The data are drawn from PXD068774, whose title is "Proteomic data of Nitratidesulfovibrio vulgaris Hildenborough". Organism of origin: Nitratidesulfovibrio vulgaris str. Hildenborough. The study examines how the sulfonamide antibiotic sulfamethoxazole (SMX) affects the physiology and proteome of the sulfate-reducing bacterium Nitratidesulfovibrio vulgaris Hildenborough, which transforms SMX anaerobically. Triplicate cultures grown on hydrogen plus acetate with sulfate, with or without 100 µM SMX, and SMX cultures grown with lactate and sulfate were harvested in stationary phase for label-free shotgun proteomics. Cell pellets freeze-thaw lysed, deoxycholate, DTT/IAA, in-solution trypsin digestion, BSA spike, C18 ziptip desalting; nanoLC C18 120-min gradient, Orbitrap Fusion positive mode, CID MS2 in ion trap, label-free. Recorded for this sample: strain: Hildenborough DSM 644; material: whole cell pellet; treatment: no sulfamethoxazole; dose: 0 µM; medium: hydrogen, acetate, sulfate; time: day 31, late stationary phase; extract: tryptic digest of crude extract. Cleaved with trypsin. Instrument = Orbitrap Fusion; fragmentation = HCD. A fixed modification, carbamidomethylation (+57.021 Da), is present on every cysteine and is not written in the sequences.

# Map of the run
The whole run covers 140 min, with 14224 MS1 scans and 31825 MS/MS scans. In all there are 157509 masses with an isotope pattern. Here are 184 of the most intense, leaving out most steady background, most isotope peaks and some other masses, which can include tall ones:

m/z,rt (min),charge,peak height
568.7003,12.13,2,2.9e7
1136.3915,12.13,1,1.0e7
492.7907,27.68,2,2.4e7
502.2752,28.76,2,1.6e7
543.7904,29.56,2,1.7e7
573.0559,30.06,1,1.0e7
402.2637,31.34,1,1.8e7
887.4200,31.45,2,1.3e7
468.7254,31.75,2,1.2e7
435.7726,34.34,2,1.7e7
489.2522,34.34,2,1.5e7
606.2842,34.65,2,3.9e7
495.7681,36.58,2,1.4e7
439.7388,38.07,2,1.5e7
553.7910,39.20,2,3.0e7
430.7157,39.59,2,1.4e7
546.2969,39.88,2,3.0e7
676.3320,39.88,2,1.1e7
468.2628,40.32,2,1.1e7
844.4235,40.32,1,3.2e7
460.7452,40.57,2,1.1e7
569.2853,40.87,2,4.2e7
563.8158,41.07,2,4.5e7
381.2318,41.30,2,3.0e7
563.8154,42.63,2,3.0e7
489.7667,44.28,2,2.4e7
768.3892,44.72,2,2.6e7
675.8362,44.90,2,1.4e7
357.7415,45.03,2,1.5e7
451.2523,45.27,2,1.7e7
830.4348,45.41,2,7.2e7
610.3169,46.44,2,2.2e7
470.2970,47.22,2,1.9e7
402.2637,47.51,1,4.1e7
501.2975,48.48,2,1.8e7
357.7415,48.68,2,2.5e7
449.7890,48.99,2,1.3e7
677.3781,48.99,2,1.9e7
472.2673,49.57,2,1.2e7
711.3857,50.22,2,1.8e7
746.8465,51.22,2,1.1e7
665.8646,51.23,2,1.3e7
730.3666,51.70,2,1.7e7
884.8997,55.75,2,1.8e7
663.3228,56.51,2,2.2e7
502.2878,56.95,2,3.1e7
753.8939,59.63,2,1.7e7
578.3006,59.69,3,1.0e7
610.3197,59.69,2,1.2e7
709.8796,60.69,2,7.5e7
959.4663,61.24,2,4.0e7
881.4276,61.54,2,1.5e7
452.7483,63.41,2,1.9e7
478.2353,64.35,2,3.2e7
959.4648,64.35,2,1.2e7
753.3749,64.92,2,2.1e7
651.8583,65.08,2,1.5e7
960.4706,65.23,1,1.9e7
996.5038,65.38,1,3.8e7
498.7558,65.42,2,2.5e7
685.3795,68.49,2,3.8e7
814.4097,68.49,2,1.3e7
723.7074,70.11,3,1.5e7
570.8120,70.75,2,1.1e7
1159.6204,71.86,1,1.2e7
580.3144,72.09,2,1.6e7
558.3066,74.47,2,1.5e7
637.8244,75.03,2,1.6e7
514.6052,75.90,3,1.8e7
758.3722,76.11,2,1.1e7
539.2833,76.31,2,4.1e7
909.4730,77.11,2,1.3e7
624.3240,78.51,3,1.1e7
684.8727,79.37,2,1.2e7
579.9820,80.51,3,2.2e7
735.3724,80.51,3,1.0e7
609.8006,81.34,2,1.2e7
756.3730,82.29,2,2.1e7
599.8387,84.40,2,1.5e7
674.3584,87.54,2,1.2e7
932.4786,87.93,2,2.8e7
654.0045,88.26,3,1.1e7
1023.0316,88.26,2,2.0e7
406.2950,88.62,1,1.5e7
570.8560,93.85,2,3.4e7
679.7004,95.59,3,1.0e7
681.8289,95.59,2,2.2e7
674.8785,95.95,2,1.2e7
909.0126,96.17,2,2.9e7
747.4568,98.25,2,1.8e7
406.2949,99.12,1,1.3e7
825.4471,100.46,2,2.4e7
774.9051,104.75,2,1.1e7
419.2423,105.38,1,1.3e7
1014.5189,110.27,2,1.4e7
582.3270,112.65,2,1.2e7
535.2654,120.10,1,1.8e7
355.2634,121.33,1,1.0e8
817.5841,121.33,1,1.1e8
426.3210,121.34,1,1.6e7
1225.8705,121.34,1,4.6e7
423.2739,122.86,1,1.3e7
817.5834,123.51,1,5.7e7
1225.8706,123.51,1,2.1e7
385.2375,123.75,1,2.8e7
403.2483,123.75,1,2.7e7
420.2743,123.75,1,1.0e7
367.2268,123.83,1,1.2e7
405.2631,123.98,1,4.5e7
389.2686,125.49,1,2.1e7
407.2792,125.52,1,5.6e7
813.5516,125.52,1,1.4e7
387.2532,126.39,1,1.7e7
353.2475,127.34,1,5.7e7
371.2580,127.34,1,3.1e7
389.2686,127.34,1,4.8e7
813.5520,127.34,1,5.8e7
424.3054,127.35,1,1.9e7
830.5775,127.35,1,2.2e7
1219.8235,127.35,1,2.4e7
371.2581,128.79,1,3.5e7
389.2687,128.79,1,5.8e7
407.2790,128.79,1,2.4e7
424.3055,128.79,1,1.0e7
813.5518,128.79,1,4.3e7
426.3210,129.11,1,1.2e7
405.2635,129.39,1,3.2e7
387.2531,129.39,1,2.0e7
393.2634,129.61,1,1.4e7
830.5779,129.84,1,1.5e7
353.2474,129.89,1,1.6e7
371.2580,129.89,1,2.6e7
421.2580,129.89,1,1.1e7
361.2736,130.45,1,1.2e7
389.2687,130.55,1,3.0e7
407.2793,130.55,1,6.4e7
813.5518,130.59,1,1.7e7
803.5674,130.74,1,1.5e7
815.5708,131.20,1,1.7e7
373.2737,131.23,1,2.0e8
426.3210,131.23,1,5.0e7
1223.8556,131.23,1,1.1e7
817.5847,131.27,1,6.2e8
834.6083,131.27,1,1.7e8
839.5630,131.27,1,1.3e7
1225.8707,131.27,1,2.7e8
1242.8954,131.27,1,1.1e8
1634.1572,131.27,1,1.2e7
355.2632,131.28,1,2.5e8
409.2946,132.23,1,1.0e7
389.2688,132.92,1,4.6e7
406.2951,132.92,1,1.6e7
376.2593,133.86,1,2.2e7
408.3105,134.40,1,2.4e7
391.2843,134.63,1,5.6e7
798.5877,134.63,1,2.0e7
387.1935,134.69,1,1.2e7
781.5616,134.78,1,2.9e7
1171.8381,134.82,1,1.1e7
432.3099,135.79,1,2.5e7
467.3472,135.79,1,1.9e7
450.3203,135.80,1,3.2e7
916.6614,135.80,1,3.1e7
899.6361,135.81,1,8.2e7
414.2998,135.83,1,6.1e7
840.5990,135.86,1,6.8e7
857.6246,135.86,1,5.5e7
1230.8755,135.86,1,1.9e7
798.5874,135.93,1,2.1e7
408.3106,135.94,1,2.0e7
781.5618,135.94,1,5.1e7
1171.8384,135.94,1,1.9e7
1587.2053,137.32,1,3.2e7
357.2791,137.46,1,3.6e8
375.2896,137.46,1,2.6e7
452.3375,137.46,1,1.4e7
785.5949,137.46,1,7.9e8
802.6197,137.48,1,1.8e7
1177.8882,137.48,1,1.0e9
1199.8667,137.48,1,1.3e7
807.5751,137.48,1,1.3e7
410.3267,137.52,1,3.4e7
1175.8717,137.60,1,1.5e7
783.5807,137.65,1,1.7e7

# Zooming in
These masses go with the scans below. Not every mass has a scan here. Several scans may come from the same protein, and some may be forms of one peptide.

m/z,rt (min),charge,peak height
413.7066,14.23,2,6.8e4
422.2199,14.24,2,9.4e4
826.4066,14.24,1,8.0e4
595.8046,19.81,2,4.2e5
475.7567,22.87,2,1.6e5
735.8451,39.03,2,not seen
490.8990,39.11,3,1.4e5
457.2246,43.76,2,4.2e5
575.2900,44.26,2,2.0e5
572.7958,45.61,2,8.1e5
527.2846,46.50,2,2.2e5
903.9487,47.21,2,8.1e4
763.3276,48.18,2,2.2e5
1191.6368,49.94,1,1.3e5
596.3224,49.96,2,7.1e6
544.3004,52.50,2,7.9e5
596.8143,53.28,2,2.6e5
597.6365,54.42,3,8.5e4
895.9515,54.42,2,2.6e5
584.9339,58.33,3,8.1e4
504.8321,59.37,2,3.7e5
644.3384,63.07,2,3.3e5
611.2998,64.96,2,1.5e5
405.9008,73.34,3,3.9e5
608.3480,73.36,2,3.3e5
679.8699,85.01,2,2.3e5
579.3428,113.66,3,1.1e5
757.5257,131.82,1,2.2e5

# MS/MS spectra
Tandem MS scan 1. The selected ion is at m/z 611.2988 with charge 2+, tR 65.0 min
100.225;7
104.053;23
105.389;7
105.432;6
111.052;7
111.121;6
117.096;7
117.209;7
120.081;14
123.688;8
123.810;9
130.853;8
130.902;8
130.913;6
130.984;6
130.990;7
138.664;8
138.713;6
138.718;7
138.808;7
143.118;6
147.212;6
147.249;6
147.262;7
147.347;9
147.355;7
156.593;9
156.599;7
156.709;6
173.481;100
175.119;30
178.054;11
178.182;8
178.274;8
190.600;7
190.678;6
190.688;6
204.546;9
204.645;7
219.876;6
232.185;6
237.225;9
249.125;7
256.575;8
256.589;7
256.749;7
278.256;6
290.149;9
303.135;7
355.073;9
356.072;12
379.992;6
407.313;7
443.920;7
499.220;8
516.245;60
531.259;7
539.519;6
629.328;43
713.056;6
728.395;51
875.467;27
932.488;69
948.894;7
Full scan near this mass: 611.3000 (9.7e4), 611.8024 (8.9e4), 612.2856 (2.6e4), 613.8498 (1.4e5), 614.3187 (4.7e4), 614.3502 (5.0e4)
Matches: {"TGMGFVLPEDR": "high, 99%"}
Fragment matches: {"104.053": "immonium M", "120.081": "immonium F", "175.119": "y1", "290.149": "y2", "499.220": "y4-NH3", "516.245": "y4", "629.328": "y5", "728.395": "y6", "875.467": "y7", "932.488": "y8"}

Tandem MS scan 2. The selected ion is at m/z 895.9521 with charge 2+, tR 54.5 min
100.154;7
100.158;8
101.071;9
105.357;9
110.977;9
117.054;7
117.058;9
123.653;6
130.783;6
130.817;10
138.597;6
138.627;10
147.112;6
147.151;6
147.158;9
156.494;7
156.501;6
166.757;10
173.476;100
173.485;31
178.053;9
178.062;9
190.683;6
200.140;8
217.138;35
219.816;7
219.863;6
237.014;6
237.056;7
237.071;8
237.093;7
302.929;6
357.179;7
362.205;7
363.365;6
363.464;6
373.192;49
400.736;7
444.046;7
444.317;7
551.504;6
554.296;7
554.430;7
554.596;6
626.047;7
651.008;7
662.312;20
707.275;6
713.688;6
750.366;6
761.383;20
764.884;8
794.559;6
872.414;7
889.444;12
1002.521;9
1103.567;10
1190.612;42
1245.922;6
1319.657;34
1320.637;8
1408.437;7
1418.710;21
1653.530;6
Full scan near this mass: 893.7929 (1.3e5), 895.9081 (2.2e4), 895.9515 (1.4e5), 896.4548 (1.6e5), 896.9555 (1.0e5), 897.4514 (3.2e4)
Matches: {"MIQVESTLQVADNSGAK": "high, 99%"}
Fragment matches: {"101.071": "immonium Q", "147.112": "y1", "200.140": "y2-H2O", "217.138": "a2", "357.179": "internal QVE", "362.205": "y4", "373.192": "b3", "662.312": "y7", "761.383": "y8", "764.884": "y15-H2O++", "872.414": "y9-NH3", "889.444": "y9", "1002.521": "y10", "1103.567": "y11", "1190.612": "y12", "1319.657": "y13", "1418.710": "y14"}

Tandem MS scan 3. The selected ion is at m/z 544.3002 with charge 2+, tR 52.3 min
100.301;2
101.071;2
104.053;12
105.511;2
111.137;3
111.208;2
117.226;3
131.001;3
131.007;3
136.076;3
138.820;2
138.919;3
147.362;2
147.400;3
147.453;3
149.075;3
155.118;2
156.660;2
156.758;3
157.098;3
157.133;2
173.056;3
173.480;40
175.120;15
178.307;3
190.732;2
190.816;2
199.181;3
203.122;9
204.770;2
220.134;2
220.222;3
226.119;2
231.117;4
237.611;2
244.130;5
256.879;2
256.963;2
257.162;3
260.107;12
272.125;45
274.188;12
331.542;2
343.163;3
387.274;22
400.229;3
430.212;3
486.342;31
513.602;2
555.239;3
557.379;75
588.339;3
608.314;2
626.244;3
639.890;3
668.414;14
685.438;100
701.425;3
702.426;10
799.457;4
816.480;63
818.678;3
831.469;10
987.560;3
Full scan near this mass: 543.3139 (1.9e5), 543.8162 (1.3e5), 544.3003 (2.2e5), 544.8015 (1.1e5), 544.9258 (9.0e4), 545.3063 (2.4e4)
Matches: {"GDVMQAVIVR": "high, 99%"}
Fragment matches: {"101.071": "immonium Q", "104.053": "immonium M", "173.056": "b2", "175.120": "y1", "203.122": "internal VM-CO", "231.117": "internal VM", "244.130": "a3", "257.162": "y2-NH3", "260.107": "internal MQ", "272.125": "b3", "274.188": "y2", "387.274": "y3", "400.229": "y7-NH3++", "430.212": "internal VMQA", "486.342": "y4", "557.379": "y5", "668.414": "y6-NH3", "685.438": "y6", "799.457": "y7-NH3", "816.480": "y7"}

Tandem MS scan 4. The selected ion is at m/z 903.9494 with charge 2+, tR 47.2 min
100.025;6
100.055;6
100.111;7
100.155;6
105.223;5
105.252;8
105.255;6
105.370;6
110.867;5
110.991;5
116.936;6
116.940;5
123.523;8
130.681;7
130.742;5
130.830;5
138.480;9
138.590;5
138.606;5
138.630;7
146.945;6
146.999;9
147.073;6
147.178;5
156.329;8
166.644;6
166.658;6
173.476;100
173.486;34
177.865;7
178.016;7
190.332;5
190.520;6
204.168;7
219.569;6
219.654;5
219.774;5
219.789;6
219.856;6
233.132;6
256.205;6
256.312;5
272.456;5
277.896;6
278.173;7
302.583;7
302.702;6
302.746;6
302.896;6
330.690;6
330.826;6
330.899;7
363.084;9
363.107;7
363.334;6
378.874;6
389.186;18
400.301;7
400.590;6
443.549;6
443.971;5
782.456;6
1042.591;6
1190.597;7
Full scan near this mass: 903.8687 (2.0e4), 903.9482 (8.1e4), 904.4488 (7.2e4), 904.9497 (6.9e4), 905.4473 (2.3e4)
Matches: {"M(+15.99)IQVESTLQVADNSGAK": "low, 60%"}
Fragment matches: {"233.132": "a2", "389.186": "b3", "1190.597": "y12"}

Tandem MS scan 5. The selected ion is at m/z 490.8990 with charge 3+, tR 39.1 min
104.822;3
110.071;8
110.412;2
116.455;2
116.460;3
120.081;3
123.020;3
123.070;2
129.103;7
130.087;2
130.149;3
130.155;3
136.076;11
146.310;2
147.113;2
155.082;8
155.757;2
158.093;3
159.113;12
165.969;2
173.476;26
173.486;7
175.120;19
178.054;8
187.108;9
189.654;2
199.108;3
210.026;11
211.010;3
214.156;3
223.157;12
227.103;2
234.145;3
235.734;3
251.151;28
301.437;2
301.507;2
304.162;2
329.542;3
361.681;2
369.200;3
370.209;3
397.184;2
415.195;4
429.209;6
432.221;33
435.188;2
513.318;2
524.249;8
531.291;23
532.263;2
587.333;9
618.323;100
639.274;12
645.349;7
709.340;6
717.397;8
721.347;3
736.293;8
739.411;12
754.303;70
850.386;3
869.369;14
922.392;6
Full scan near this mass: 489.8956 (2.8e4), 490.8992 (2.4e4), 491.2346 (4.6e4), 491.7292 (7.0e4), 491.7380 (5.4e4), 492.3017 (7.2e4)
Matches: {"HLGSEDDVSVQER": "high, 99%"}
Fragment matches: {"110.071": "immonium H", "158.093": "y1-NH3", "159.113": "internal VS-CO", "175.120": "y1", "187.108": "internal VS", "223.157": "a2", "251.151": "b2", "304.162": "y2", "415.195": "y3-NH3", "432.221": "y3", "524.249": "b5", "531.291": "y4", "618.323": "y5", "639.274": "b6", "717.397": "y6", "736.293": "b7-H2O", "754.303": "b7", "922.392": "b9-H2O"}

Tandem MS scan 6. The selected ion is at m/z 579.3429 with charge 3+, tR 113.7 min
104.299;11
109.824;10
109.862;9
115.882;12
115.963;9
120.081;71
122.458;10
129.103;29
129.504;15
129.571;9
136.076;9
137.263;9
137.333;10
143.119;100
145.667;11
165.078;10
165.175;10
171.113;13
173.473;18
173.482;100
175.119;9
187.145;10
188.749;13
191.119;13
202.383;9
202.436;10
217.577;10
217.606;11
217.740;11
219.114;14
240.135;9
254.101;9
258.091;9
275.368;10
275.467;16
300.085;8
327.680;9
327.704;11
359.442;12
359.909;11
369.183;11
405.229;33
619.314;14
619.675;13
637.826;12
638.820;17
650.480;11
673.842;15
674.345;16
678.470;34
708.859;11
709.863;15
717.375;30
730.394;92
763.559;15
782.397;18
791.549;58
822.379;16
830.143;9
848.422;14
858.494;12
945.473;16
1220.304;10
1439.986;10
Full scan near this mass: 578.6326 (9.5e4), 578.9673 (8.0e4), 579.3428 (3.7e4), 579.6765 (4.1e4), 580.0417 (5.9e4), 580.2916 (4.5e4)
Matches: {"LVLRPVLPMLEQAEK": "fairly high, 90%"}
Fragment matches: {"129.103": "y1-H2O", "678.470": "b6", "717.375": "y6", "763.559": "a7", "791.549": "b7", "848.422": "y7", "945.473": "y8"}

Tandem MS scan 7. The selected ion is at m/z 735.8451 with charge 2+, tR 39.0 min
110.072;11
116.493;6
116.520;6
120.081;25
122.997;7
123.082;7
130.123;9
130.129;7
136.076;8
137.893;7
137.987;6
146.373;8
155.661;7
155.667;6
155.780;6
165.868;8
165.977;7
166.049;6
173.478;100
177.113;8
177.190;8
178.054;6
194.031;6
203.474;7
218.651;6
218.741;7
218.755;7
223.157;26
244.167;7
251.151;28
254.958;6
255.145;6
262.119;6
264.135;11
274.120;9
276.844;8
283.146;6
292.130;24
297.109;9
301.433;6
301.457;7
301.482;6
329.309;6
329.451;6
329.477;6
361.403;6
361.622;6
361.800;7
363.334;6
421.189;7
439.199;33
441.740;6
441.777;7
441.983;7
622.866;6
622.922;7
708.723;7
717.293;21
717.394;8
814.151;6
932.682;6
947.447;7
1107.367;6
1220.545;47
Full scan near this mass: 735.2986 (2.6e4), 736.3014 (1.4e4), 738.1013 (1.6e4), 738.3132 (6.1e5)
Matches: {"HLGSEDDVSVQER": "fairly high, 90%"}
Fragment matches: {"110.072": "immonium H", "223.157": "a2", "251.151": "b2", "717.394": "y6", "947.447": "y8", "1220.545": "y11"}

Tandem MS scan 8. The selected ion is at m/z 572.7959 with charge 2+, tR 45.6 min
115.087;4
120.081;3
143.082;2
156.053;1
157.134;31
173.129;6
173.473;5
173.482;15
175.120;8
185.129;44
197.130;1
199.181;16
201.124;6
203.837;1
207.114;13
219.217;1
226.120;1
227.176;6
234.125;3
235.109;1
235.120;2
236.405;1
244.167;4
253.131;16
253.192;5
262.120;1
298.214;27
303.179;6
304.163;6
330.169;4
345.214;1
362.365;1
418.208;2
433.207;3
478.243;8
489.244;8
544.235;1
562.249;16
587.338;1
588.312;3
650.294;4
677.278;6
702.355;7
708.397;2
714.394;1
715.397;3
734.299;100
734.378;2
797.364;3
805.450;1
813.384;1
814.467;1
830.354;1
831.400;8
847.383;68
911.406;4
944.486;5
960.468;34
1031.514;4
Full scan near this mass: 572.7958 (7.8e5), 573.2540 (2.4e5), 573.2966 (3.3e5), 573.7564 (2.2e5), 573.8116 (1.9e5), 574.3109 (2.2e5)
Matches: {"ALLLGDEEER": "high, 99%"}
Fragment matches: {"157.134": "a2", "175.120": "y1", "185.129": "b2", "199.181": "internal LL-CO", "227.176": "internal LL", "298.214": "b3", "304.163": "y2", "433.207": "y3", "544.235": "y4-H2O", "562.249": "y4", "677.278": "y5", "734.299": "y6", "830.354": "y7-NH3", "847.383": "y7", "960.468": "y8"}

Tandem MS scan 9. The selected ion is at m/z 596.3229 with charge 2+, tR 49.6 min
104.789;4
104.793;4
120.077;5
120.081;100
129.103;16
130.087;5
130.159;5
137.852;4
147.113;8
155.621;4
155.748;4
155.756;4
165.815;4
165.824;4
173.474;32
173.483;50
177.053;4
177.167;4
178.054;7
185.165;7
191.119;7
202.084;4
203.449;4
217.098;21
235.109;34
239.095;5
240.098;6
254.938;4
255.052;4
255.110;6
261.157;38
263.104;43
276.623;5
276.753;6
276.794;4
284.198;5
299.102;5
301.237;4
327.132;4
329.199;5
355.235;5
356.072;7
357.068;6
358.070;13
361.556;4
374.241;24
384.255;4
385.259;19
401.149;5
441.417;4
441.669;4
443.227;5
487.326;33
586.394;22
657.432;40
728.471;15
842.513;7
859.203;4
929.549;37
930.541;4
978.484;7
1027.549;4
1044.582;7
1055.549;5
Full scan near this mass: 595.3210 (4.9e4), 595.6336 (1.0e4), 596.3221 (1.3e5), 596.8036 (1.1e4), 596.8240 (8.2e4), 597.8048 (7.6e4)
Matches: {"FDSNAAVLLNK": "high, 99%"}
Fragment matches: {"120.081": "immonium F", "129.103": "y1-H2O", "130.087": "y1-NH3", "147.113": "y1", "202.084": "internal SN", "235.109": "a2", "261.157": "y2", "263.104": "b2", "284.198": "internal AVL", "355.235": "internal AAVL", "374.241": "y3", "487.326": "y4", "586.394": "y5", "657.432": "y6", "728.471": "y7", "842.513": "y8", "929.549": "y9", "1027.549": "y10-NH3", "1044.582": "y10"}

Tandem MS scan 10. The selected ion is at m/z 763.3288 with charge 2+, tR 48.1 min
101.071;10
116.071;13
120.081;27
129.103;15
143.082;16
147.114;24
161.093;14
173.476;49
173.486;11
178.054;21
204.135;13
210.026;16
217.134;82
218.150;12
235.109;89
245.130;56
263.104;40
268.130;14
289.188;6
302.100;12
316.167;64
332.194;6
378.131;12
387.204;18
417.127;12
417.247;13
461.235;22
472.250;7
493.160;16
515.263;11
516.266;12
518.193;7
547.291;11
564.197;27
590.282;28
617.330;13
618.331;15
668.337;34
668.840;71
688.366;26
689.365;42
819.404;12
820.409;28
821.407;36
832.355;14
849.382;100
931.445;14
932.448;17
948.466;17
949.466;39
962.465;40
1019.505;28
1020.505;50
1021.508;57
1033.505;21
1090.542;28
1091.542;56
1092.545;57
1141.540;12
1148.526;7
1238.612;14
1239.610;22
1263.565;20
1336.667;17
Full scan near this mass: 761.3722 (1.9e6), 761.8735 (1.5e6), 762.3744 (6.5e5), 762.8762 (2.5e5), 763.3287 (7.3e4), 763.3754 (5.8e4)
Matches: {"DFDDAICVEEQGK": "high, 99%"}
Fragment matches: {"101.071": "immonium Q", "120.081": "immonium F", "129.103": "y1-H2O", "147.114": "y1", "204.135": "y2", "235.109": "a2", "263.104": "b2", "302.100": "internal DDA", "332.194": "y3", "378.131": "b3", "461.235": "y4", "493.160": "b4", "518.193": "internal CVEE", "564.197": "b5", "590.282": "y5", "832.355": "y7-NH3", "849.382": "y7", "962.465": "y8", "1033.505": "y9", "1148.526": "y10", "1263.565": "y11"}

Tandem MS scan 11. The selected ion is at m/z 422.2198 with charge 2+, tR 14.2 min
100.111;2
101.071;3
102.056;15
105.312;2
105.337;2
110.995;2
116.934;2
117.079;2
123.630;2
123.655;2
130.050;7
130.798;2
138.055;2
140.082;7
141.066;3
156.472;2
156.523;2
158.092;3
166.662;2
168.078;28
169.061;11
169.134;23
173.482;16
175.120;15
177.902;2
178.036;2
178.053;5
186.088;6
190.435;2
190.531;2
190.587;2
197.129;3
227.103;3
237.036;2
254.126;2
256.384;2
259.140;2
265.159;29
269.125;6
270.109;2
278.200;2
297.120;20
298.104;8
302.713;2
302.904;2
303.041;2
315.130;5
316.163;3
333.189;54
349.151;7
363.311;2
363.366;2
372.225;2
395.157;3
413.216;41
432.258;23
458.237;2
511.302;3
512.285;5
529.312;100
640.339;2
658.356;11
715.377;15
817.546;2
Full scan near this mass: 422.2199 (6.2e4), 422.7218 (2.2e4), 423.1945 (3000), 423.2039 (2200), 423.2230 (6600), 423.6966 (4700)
Matches: {"QGEPVGTR": "high, 99%"}
Fragment matches: {"101.071": "a1", "102.056": "immonium E", "158.092": "a2", "168.078": "b2-H2O", "169.061": "b2-NH3", "169.134": "internal PV-CO", "175.120": "y1", "186.088": "b2", "197.129": "internal PV", "227.103": "internal EP", "259.140": "y2-NH3", "265.159": "y5++", "297.120": "b3-H2O", "298.104": "b3-NH3", "315.130": "b3", "316.163": "y3-NH3", "333.189": "y3", "395.157": "b4-NH3", "413.216": "precursor-H2O++", "432.258": "y4", "511.302": "y5-H2O", "512.285": "y5-NH3", "529.312": "y5", "640.339": "y6-H2O", "658.356": "y6", "715.377": "y7"}

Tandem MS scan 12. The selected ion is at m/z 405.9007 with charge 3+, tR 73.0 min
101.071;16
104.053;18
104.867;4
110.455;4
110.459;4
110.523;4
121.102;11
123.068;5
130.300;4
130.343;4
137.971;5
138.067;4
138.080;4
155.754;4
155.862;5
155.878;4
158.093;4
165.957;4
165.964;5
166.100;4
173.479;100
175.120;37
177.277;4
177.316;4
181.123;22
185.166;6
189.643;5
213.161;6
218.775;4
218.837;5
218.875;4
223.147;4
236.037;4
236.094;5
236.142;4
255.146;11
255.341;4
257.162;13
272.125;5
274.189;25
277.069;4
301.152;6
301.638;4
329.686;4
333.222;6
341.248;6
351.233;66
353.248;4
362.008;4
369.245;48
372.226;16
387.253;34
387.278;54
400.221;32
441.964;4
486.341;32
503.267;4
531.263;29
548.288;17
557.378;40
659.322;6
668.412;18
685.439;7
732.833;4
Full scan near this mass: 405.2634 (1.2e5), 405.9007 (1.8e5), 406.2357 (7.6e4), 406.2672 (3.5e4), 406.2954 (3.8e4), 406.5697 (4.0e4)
Compared with scan 3, the neutral mass is about 128.09 Da heavier. Shared peaks include that scan's y1, y2, y3, y4, y5 and y6. Moved by the same mass: scan 3's b2 to 301.152 (b3 here), b3 to 400.221 (b4 here).
Matches: {"KGDVMQAVIVR": "high, 99%"}
Fragment matches: {"101.071": "immonium Q", "104.053": "immonium M", "158.093": "y1-NH3", "175.120": "y1", "257.162": "y2-NH3", "272.125": "internal GDV", "274.189": "y2", "301.152": "b3", "372.226": "a4", "387.278": "y3", "400.221": "b4", "486.341": "y4", "503.267": "a5", "531.263": "b5", "557.378": "y5", "659.322": "b6", "668.412": "y6-NH3", "685.439": "y6"}

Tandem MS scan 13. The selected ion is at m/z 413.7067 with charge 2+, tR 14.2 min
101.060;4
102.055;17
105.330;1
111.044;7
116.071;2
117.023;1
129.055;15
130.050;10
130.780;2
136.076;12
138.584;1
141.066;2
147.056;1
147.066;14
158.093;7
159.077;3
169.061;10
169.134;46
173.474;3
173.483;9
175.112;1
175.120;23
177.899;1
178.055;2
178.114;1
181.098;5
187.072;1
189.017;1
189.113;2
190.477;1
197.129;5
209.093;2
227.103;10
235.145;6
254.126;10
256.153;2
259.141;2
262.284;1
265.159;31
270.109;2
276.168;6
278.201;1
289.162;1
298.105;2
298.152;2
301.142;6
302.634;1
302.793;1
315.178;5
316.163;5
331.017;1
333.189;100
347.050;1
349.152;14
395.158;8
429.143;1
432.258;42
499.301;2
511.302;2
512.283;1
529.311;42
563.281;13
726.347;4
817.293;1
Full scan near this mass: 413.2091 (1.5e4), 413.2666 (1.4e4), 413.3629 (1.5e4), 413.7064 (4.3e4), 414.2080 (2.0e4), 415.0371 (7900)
Compared with scan 11, the neutral mass is about 17.03 Da lighter. The peaks in common include that scan's y1, y3, y4, y5 and y5++. Shifted by that mass: that scan's b2 to 169.061, b3 to 298.105.
Matches: {"(-17.03)-QGEPVGTR": "high, 99%"}
Fragment matches: {"102.055": "immonium E", "141.066": "a2", "158.093": "y1-NH3", "159.077": "internal GT", "169.061": "b2", "169.134": "internal PV-CO", "175.120": "y1", "187.072": "internal GE", "197.129": "internal PV", "209.093": "internal EP-H2O", "227.103": "internal EP", "256.153": "y5-H2O++", "259.141": "y2-NH3", "265.159": "y5++", "270.109": "a3", "276.168": "y2", "298.105": "b3", "315.178": "y3-H2O", "316.163": "y3-NH3", "333.189": "y3", "395.158": "b4", "432.258": "y4", "511.302": "y5-H2O", "512.283": "y5-NH3", "529.311": "y5"}

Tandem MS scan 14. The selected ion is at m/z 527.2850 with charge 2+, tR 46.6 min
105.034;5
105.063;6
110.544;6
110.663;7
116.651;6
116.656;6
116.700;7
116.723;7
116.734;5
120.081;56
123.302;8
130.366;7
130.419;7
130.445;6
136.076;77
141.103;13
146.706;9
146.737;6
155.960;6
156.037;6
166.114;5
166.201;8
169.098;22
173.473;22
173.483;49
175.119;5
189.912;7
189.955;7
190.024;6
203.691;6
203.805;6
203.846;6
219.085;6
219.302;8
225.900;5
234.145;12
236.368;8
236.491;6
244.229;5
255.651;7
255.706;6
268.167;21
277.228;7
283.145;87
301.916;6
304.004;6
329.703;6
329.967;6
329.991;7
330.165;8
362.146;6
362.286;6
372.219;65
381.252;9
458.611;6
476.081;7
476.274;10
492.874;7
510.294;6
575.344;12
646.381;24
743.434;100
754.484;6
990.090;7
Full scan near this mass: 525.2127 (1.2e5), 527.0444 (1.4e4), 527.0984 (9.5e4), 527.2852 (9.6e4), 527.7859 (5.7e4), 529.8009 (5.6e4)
Matches: {"FYPAVIESK": "high, 99%"}
Fragment matches: {"120.081": "immonium F", "136.076": "immonium Y", "141.103": "internal PA-CO", "169.098": "internal PA", "234.145": "y2", "268.167": "internal PAV", "283.145": "a2", "372.219": "y7++", "381.252": "internal PAVI", "476.274": "y4", "510.294": "internal PAVIE", "575.344": "y5", "646.381": "y6", "743.434": "y7"}

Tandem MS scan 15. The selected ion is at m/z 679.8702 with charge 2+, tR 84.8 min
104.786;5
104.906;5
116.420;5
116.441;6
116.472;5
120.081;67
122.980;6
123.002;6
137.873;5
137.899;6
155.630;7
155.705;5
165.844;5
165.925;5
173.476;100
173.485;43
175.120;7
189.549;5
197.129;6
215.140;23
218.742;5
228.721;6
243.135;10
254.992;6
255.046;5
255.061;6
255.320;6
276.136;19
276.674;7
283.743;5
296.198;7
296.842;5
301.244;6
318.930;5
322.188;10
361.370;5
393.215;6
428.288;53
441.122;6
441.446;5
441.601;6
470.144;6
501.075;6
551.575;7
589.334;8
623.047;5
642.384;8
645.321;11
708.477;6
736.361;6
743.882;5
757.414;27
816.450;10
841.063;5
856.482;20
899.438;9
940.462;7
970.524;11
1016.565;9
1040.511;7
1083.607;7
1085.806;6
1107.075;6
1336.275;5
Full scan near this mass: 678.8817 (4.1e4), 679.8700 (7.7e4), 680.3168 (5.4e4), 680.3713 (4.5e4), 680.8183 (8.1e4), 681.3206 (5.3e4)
Matches: {"AGFLNVDVDPLAK": "high, 99%"}
Fragment matches: {"120.081": "immonium F", "276.136": "b3", "428.288": "y4", "642.384": "y6", "757.414": "y7", "856.482": "y8", "970.524": "y9", "1083.607": "y10"}

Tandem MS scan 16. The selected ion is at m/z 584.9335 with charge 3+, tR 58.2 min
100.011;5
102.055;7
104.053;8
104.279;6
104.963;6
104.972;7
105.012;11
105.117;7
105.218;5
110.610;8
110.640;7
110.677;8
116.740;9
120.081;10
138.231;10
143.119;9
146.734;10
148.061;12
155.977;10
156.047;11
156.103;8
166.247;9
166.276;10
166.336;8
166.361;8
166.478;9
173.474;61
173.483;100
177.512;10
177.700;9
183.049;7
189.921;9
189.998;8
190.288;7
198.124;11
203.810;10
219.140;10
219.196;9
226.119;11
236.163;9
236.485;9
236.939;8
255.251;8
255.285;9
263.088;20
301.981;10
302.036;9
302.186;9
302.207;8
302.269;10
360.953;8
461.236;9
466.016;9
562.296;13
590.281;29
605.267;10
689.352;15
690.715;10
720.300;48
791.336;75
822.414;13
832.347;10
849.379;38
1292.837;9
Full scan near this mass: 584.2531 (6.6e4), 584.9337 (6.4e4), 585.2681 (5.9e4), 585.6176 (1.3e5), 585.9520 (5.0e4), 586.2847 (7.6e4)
Compared with scan 10, this peptide measures about 227.14 Da heavier. Recurring here: that scan's y4, y5 and y7. Shifted by that mass: that scan's b3 to 605.267 (b5 here), b4 to 720.300 (b6 here), b5 to 791.336 (b7 here).
Matches: {"ARDFDDAICVEEQGK": "high, 99%"}
Fragment matches: {"102.055": "immonium E", "120.081": "immonium F", "461.236": "y4", "590.281": "y5", "605.267": "b5", "689.352": "y6", "720.300": "b6", "791.336": "b7", "832.347": "y7-NH3", "849.379": "y7"}

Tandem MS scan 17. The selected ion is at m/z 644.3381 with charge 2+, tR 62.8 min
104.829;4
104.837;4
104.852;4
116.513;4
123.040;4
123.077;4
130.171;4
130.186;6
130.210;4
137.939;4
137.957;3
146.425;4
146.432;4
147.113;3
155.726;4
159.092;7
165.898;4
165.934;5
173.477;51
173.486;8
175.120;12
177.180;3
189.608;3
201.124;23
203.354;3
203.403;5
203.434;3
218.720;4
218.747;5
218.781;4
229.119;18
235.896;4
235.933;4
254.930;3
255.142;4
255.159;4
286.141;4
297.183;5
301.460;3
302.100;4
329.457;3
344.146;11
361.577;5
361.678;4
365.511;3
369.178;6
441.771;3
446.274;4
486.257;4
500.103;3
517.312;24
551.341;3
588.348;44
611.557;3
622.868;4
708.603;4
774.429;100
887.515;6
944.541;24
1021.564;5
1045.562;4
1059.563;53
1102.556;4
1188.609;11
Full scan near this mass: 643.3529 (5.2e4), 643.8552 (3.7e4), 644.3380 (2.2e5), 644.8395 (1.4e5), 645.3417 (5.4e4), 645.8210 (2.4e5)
Matches: {"VEDGLWAATAVR": "high, 99%"}
Fragment matches: {"159.092": "immonium W", "175.120": "y1", "201.124": "a2", "229.119": "b2", "286.141": "internal DGL", "302.100": "internal EDG", "344.146": "b3", "446.274": "y4", "517.312": "y5", "588.348": "y6", "774.429": "y7", "887.515": "y8", "944.541": "y9", "1059.563": "y10", "1188.609": "y11"}

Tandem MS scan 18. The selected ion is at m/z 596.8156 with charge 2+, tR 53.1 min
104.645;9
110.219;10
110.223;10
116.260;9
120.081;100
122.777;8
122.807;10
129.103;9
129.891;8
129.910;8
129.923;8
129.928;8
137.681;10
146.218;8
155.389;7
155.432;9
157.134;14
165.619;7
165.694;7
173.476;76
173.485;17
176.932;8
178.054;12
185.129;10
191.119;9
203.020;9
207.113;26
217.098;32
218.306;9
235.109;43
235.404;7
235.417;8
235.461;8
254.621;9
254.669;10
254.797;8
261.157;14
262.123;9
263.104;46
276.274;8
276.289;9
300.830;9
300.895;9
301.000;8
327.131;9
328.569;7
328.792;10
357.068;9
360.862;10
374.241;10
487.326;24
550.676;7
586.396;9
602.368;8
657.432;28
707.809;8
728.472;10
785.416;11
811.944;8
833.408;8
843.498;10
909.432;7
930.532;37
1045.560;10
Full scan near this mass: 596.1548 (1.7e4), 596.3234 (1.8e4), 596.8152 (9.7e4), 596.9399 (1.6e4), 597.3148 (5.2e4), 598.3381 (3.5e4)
Relative to scan 9, this peptide measures about 0.99 Da heavier. Recurring here: that scan's b2, y2, y3, y4, y5, y6 and y7. Shifted by that mass: scan 9's y8 to 843.498, y9 to 930.532, y10 to 1045.560.
Matches: {"FDSN(+0.98)AAVLLNK": "high, 99%"}
Fragment matches: {"120.081": "immonium F", "129.103": "y1-H2O", "235.109": "a2", "261.157": "y2", "263.104": "b2", "374.241": "y3", "487.326": "y4", "586.396": "y5", "657.432": "y6", "728.472": "y7", "843.498": "y8", "930.532": "y9", "1045.560": "y10"}

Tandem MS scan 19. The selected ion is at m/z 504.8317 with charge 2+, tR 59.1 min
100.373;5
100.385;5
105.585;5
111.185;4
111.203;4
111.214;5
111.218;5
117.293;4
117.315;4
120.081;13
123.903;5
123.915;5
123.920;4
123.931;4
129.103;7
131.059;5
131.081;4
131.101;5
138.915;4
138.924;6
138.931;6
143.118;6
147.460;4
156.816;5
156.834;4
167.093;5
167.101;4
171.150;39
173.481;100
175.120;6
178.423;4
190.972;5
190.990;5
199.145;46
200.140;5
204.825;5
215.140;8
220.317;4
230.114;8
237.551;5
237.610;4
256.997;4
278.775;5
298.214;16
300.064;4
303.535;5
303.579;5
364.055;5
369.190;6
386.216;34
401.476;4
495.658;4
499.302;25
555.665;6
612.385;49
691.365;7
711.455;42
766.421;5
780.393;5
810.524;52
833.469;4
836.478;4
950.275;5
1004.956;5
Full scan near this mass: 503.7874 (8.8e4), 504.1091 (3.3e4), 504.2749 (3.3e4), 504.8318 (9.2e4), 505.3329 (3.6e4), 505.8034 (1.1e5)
Matches: {"VVVVLLPGGR": "high, 99%"}
Fragment matches: {"171.150": "a2", "175.120": "y1", "199.145": "b2", "298.214": "b3", "369.190": "y4-NH3", "386.216": "y4", "499.302": "y5", "612.385": "y6", "711.455": "y7", "810.524": "y8"}

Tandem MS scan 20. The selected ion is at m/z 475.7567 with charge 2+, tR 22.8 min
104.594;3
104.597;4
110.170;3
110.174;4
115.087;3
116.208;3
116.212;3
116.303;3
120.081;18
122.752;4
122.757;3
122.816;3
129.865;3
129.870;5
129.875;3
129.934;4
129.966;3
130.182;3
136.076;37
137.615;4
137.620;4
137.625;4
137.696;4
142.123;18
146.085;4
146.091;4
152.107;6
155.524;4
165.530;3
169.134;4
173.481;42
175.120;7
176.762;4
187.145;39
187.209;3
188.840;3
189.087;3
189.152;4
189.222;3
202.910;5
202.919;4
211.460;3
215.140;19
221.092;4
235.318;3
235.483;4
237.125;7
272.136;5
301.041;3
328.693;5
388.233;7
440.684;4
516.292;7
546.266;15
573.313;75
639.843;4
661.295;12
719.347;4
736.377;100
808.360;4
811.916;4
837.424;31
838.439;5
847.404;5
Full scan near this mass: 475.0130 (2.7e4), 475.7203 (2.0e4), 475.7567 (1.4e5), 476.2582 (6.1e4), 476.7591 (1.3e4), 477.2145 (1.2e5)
Matches: {"LTYGQVNR": "high, 99%"}
Fragment matches: {"136.076": "immonium Y", "175.120": "y1", "187.145": "a2", "215.140": "b2", "221.092": "internal YG", "272.136": "y2-NH3", "388.233": "y3", "516.292": "y4", "573.313": "y5", "719.347": "y6-NH3", "736.377": "y6", "837.424": "y7"}

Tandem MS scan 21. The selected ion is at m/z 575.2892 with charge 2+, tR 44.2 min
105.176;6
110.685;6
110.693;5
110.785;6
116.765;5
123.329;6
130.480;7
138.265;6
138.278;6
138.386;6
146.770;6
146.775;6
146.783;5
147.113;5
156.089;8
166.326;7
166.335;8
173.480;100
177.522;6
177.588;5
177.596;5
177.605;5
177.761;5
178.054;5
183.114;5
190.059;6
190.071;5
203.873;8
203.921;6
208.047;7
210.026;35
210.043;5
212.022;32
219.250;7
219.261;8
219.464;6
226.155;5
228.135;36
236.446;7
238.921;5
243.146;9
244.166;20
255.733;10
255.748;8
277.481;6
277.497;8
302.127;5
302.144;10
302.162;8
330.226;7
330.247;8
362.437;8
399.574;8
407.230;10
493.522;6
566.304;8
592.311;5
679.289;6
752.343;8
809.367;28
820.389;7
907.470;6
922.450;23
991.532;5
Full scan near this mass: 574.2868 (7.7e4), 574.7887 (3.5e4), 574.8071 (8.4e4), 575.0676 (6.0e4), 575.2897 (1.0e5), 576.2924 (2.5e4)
Matches: {"LNLGCGQYPK": "high, 99%"}
Fragment matches: {"147.113": "y1", "226.155": "y2-H2O", "228.135": "b2", "244.166": "y2", "407.230": "y3", "592.311": "y5", "752.343": "y6", "809.367": "y7", "922.450": "y8"}

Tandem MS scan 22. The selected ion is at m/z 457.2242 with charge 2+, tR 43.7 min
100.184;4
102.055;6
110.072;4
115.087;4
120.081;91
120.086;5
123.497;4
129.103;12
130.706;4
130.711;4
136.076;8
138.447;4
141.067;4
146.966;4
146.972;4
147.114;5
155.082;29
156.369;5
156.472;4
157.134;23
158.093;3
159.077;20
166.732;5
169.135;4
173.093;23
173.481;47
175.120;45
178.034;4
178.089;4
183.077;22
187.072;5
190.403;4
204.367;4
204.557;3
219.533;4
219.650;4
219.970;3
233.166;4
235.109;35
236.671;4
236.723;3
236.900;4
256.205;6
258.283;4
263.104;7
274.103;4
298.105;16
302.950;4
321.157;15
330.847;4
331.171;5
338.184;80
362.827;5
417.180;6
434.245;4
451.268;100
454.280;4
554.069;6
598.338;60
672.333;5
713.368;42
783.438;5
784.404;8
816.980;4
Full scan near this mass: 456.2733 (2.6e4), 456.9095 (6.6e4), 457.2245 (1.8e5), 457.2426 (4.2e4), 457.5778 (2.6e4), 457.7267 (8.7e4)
Matches: {"EADFLYR": "high, 99%"}
Fragment matches: {"102.055": "a1", "120.081": "immonium F", "136.076": "immonium Y", "158.093": "y1-NH3", "159.077": "internal AD-CO", "173.093": "a2", "175.120": "y1", "183.077": "b2-H2O", "187.072": "internal AD", "235.109": "internal DF-CO", "263.104": "internal DF", "298.105": "b3-H2O", "321.157": "y2-NH3", "338.184": "y2", "434.245": "y3-NH3", "451.268": "y3", "598.338": "y4", "713.368": "y5", "784.404": "y6"}

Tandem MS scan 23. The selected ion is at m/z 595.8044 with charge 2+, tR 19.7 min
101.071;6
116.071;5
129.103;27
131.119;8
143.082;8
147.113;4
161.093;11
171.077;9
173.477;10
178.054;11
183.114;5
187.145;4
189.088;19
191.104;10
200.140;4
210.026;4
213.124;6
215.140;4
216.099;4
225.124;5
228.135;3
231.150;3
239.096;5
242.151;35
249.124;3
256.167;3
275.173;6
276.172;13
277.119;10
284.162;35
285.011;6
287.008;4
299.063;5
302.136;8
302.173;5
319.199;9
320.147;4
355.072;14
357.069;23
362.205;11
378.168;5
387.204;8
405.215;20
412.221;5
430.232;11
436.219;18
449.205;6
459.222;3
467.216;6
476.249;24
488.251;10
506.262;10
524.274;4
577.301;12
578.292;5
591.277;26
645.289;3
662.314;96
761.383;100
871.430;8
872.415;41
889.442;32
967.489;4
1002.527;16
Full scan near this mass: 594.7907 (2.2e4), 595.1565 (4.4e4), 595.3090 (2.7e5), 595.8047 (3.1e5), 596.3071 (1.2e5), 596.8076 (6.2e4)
Compared with scan 2, the neutral mass is about 600.30 Da lighter. The peaks in common include that scan's y1, y4, y7, y8, y9 and y10.
Matches: {"STLQVADNSGAK": "high, 99%"}
Fragment matches: {"101.071": "immonium Q", "129.103": "y1-H2O", "147.113": "y1", "161.093": "a2", "171.077": "b2-H2O", "187.145": "internal TL-CO", "189.088": "b2", "200.140": "y2-H2O", "215.140": "internal TL", "216.099": "internal SGA", "228.135": "internal QV", "242.151": "internal LQ", "275.173": "y3", "284.162": "b3-H2O", "302.173": "b3", "362.205": "y4", "412.221": "b4-H2O", "430.232": "b4", "436.219": "y9-H2O++", "459.222": "y5-NH3", "476.249": "y5", "591.277": "y6", "645.289": "y7-NH3", "662.314": "y7", "761.383": "y8", "871.430": "y9-H2O", "872.415": "y9-NH3", "889.442": "y9", "1002.527": "y10"}

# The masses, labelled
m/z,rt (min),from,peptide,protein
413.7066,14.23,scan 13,(-17.03)-QGEPVGTR,rplN
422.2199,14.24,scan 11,QGEPVGTR,rplN
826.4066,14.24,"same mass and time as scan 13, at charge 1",(-17.03)-QGEPVGTR,rplN
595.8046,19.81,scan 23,STLQVADNSGAK,rplN
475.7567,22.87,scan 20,LTYGQVNR,rnr
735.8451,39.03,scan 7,HLGSEDDVSVQER,rnr
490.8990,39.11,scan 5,HLGSEDDVSVQER,rnr
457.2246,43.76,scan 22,EADFLYR,rnr
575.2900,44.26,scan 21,LNLGCGQYPK,Conserved domain protein (Q726U1)
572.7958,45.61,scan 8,ALLLGDEEER,rnr
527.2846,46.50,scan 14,FYPAVIESK,rnr
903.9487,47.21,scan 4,M(+15.99)IQVESTLQVADNSGAK (uncertain),"rplN, if the peptide is right"
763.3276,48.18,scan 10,DFDDAICVEEQGK,rnr
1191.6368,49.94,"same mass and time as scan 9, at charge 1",FDSNAAVLLNK,rplN
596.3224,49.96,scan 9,FDSNAAVLLNK,rplN
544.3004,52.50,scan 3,GDVMQAVIVR,rplN
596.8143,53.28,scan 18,FDSN(+0.98)AAVLLNK,rplN
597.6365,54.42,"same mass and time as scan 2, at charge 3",MIQVESTLQVADNSGAK,rplN
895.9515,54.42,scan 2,MIQVESTLQVADNSGAK,rplN
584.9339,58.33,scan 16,ARDFDDAICVEEQGK,rnr
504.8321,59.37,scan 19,VVVVLLPGGR,rnr
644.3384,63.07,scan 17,VEDGLWAATAVR,rnr
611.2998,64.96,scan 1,TGMGFVLPEDR,rnr
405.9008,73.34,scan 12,KGDVMQAVIVR,rplN
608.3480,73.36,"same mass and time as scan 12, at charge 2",KGDVMQAVIVR,rplN
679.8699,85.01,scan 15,AGFLNVDVDPLAK,Conserved domain protein (Q726U1)
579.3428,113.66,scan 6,LVLRPVLPMLEQAEK,rnr
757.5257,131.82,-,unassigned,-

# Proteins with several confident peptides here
- Scans 1, 5, 6, 7, 8, 10, 14, 16, 17, 19, 20 and 22: 11 peptides of Ribonuclease R (rnr, Q728Y5). These scans cover residues 88-98, 119-128, 198-222, 273-287, 366-374, 377-409 and 475-481 of its 886 residues.
- Scans 2, 3, 9, 11, 12, 13, 18 and 23: 6 peptides of Large ribosomal subunit protein uL14 (rplN, Q72CH0). These scans cover residues 1-17, 54-64 and 79-97 of its 122 residues. Scan 4 may belong here too.
- Scans 15 and 21: 2 peptides of Conserved domain protein (DVU_3015, Q726U1). These scans cover residues 4-26 of its 188 residues.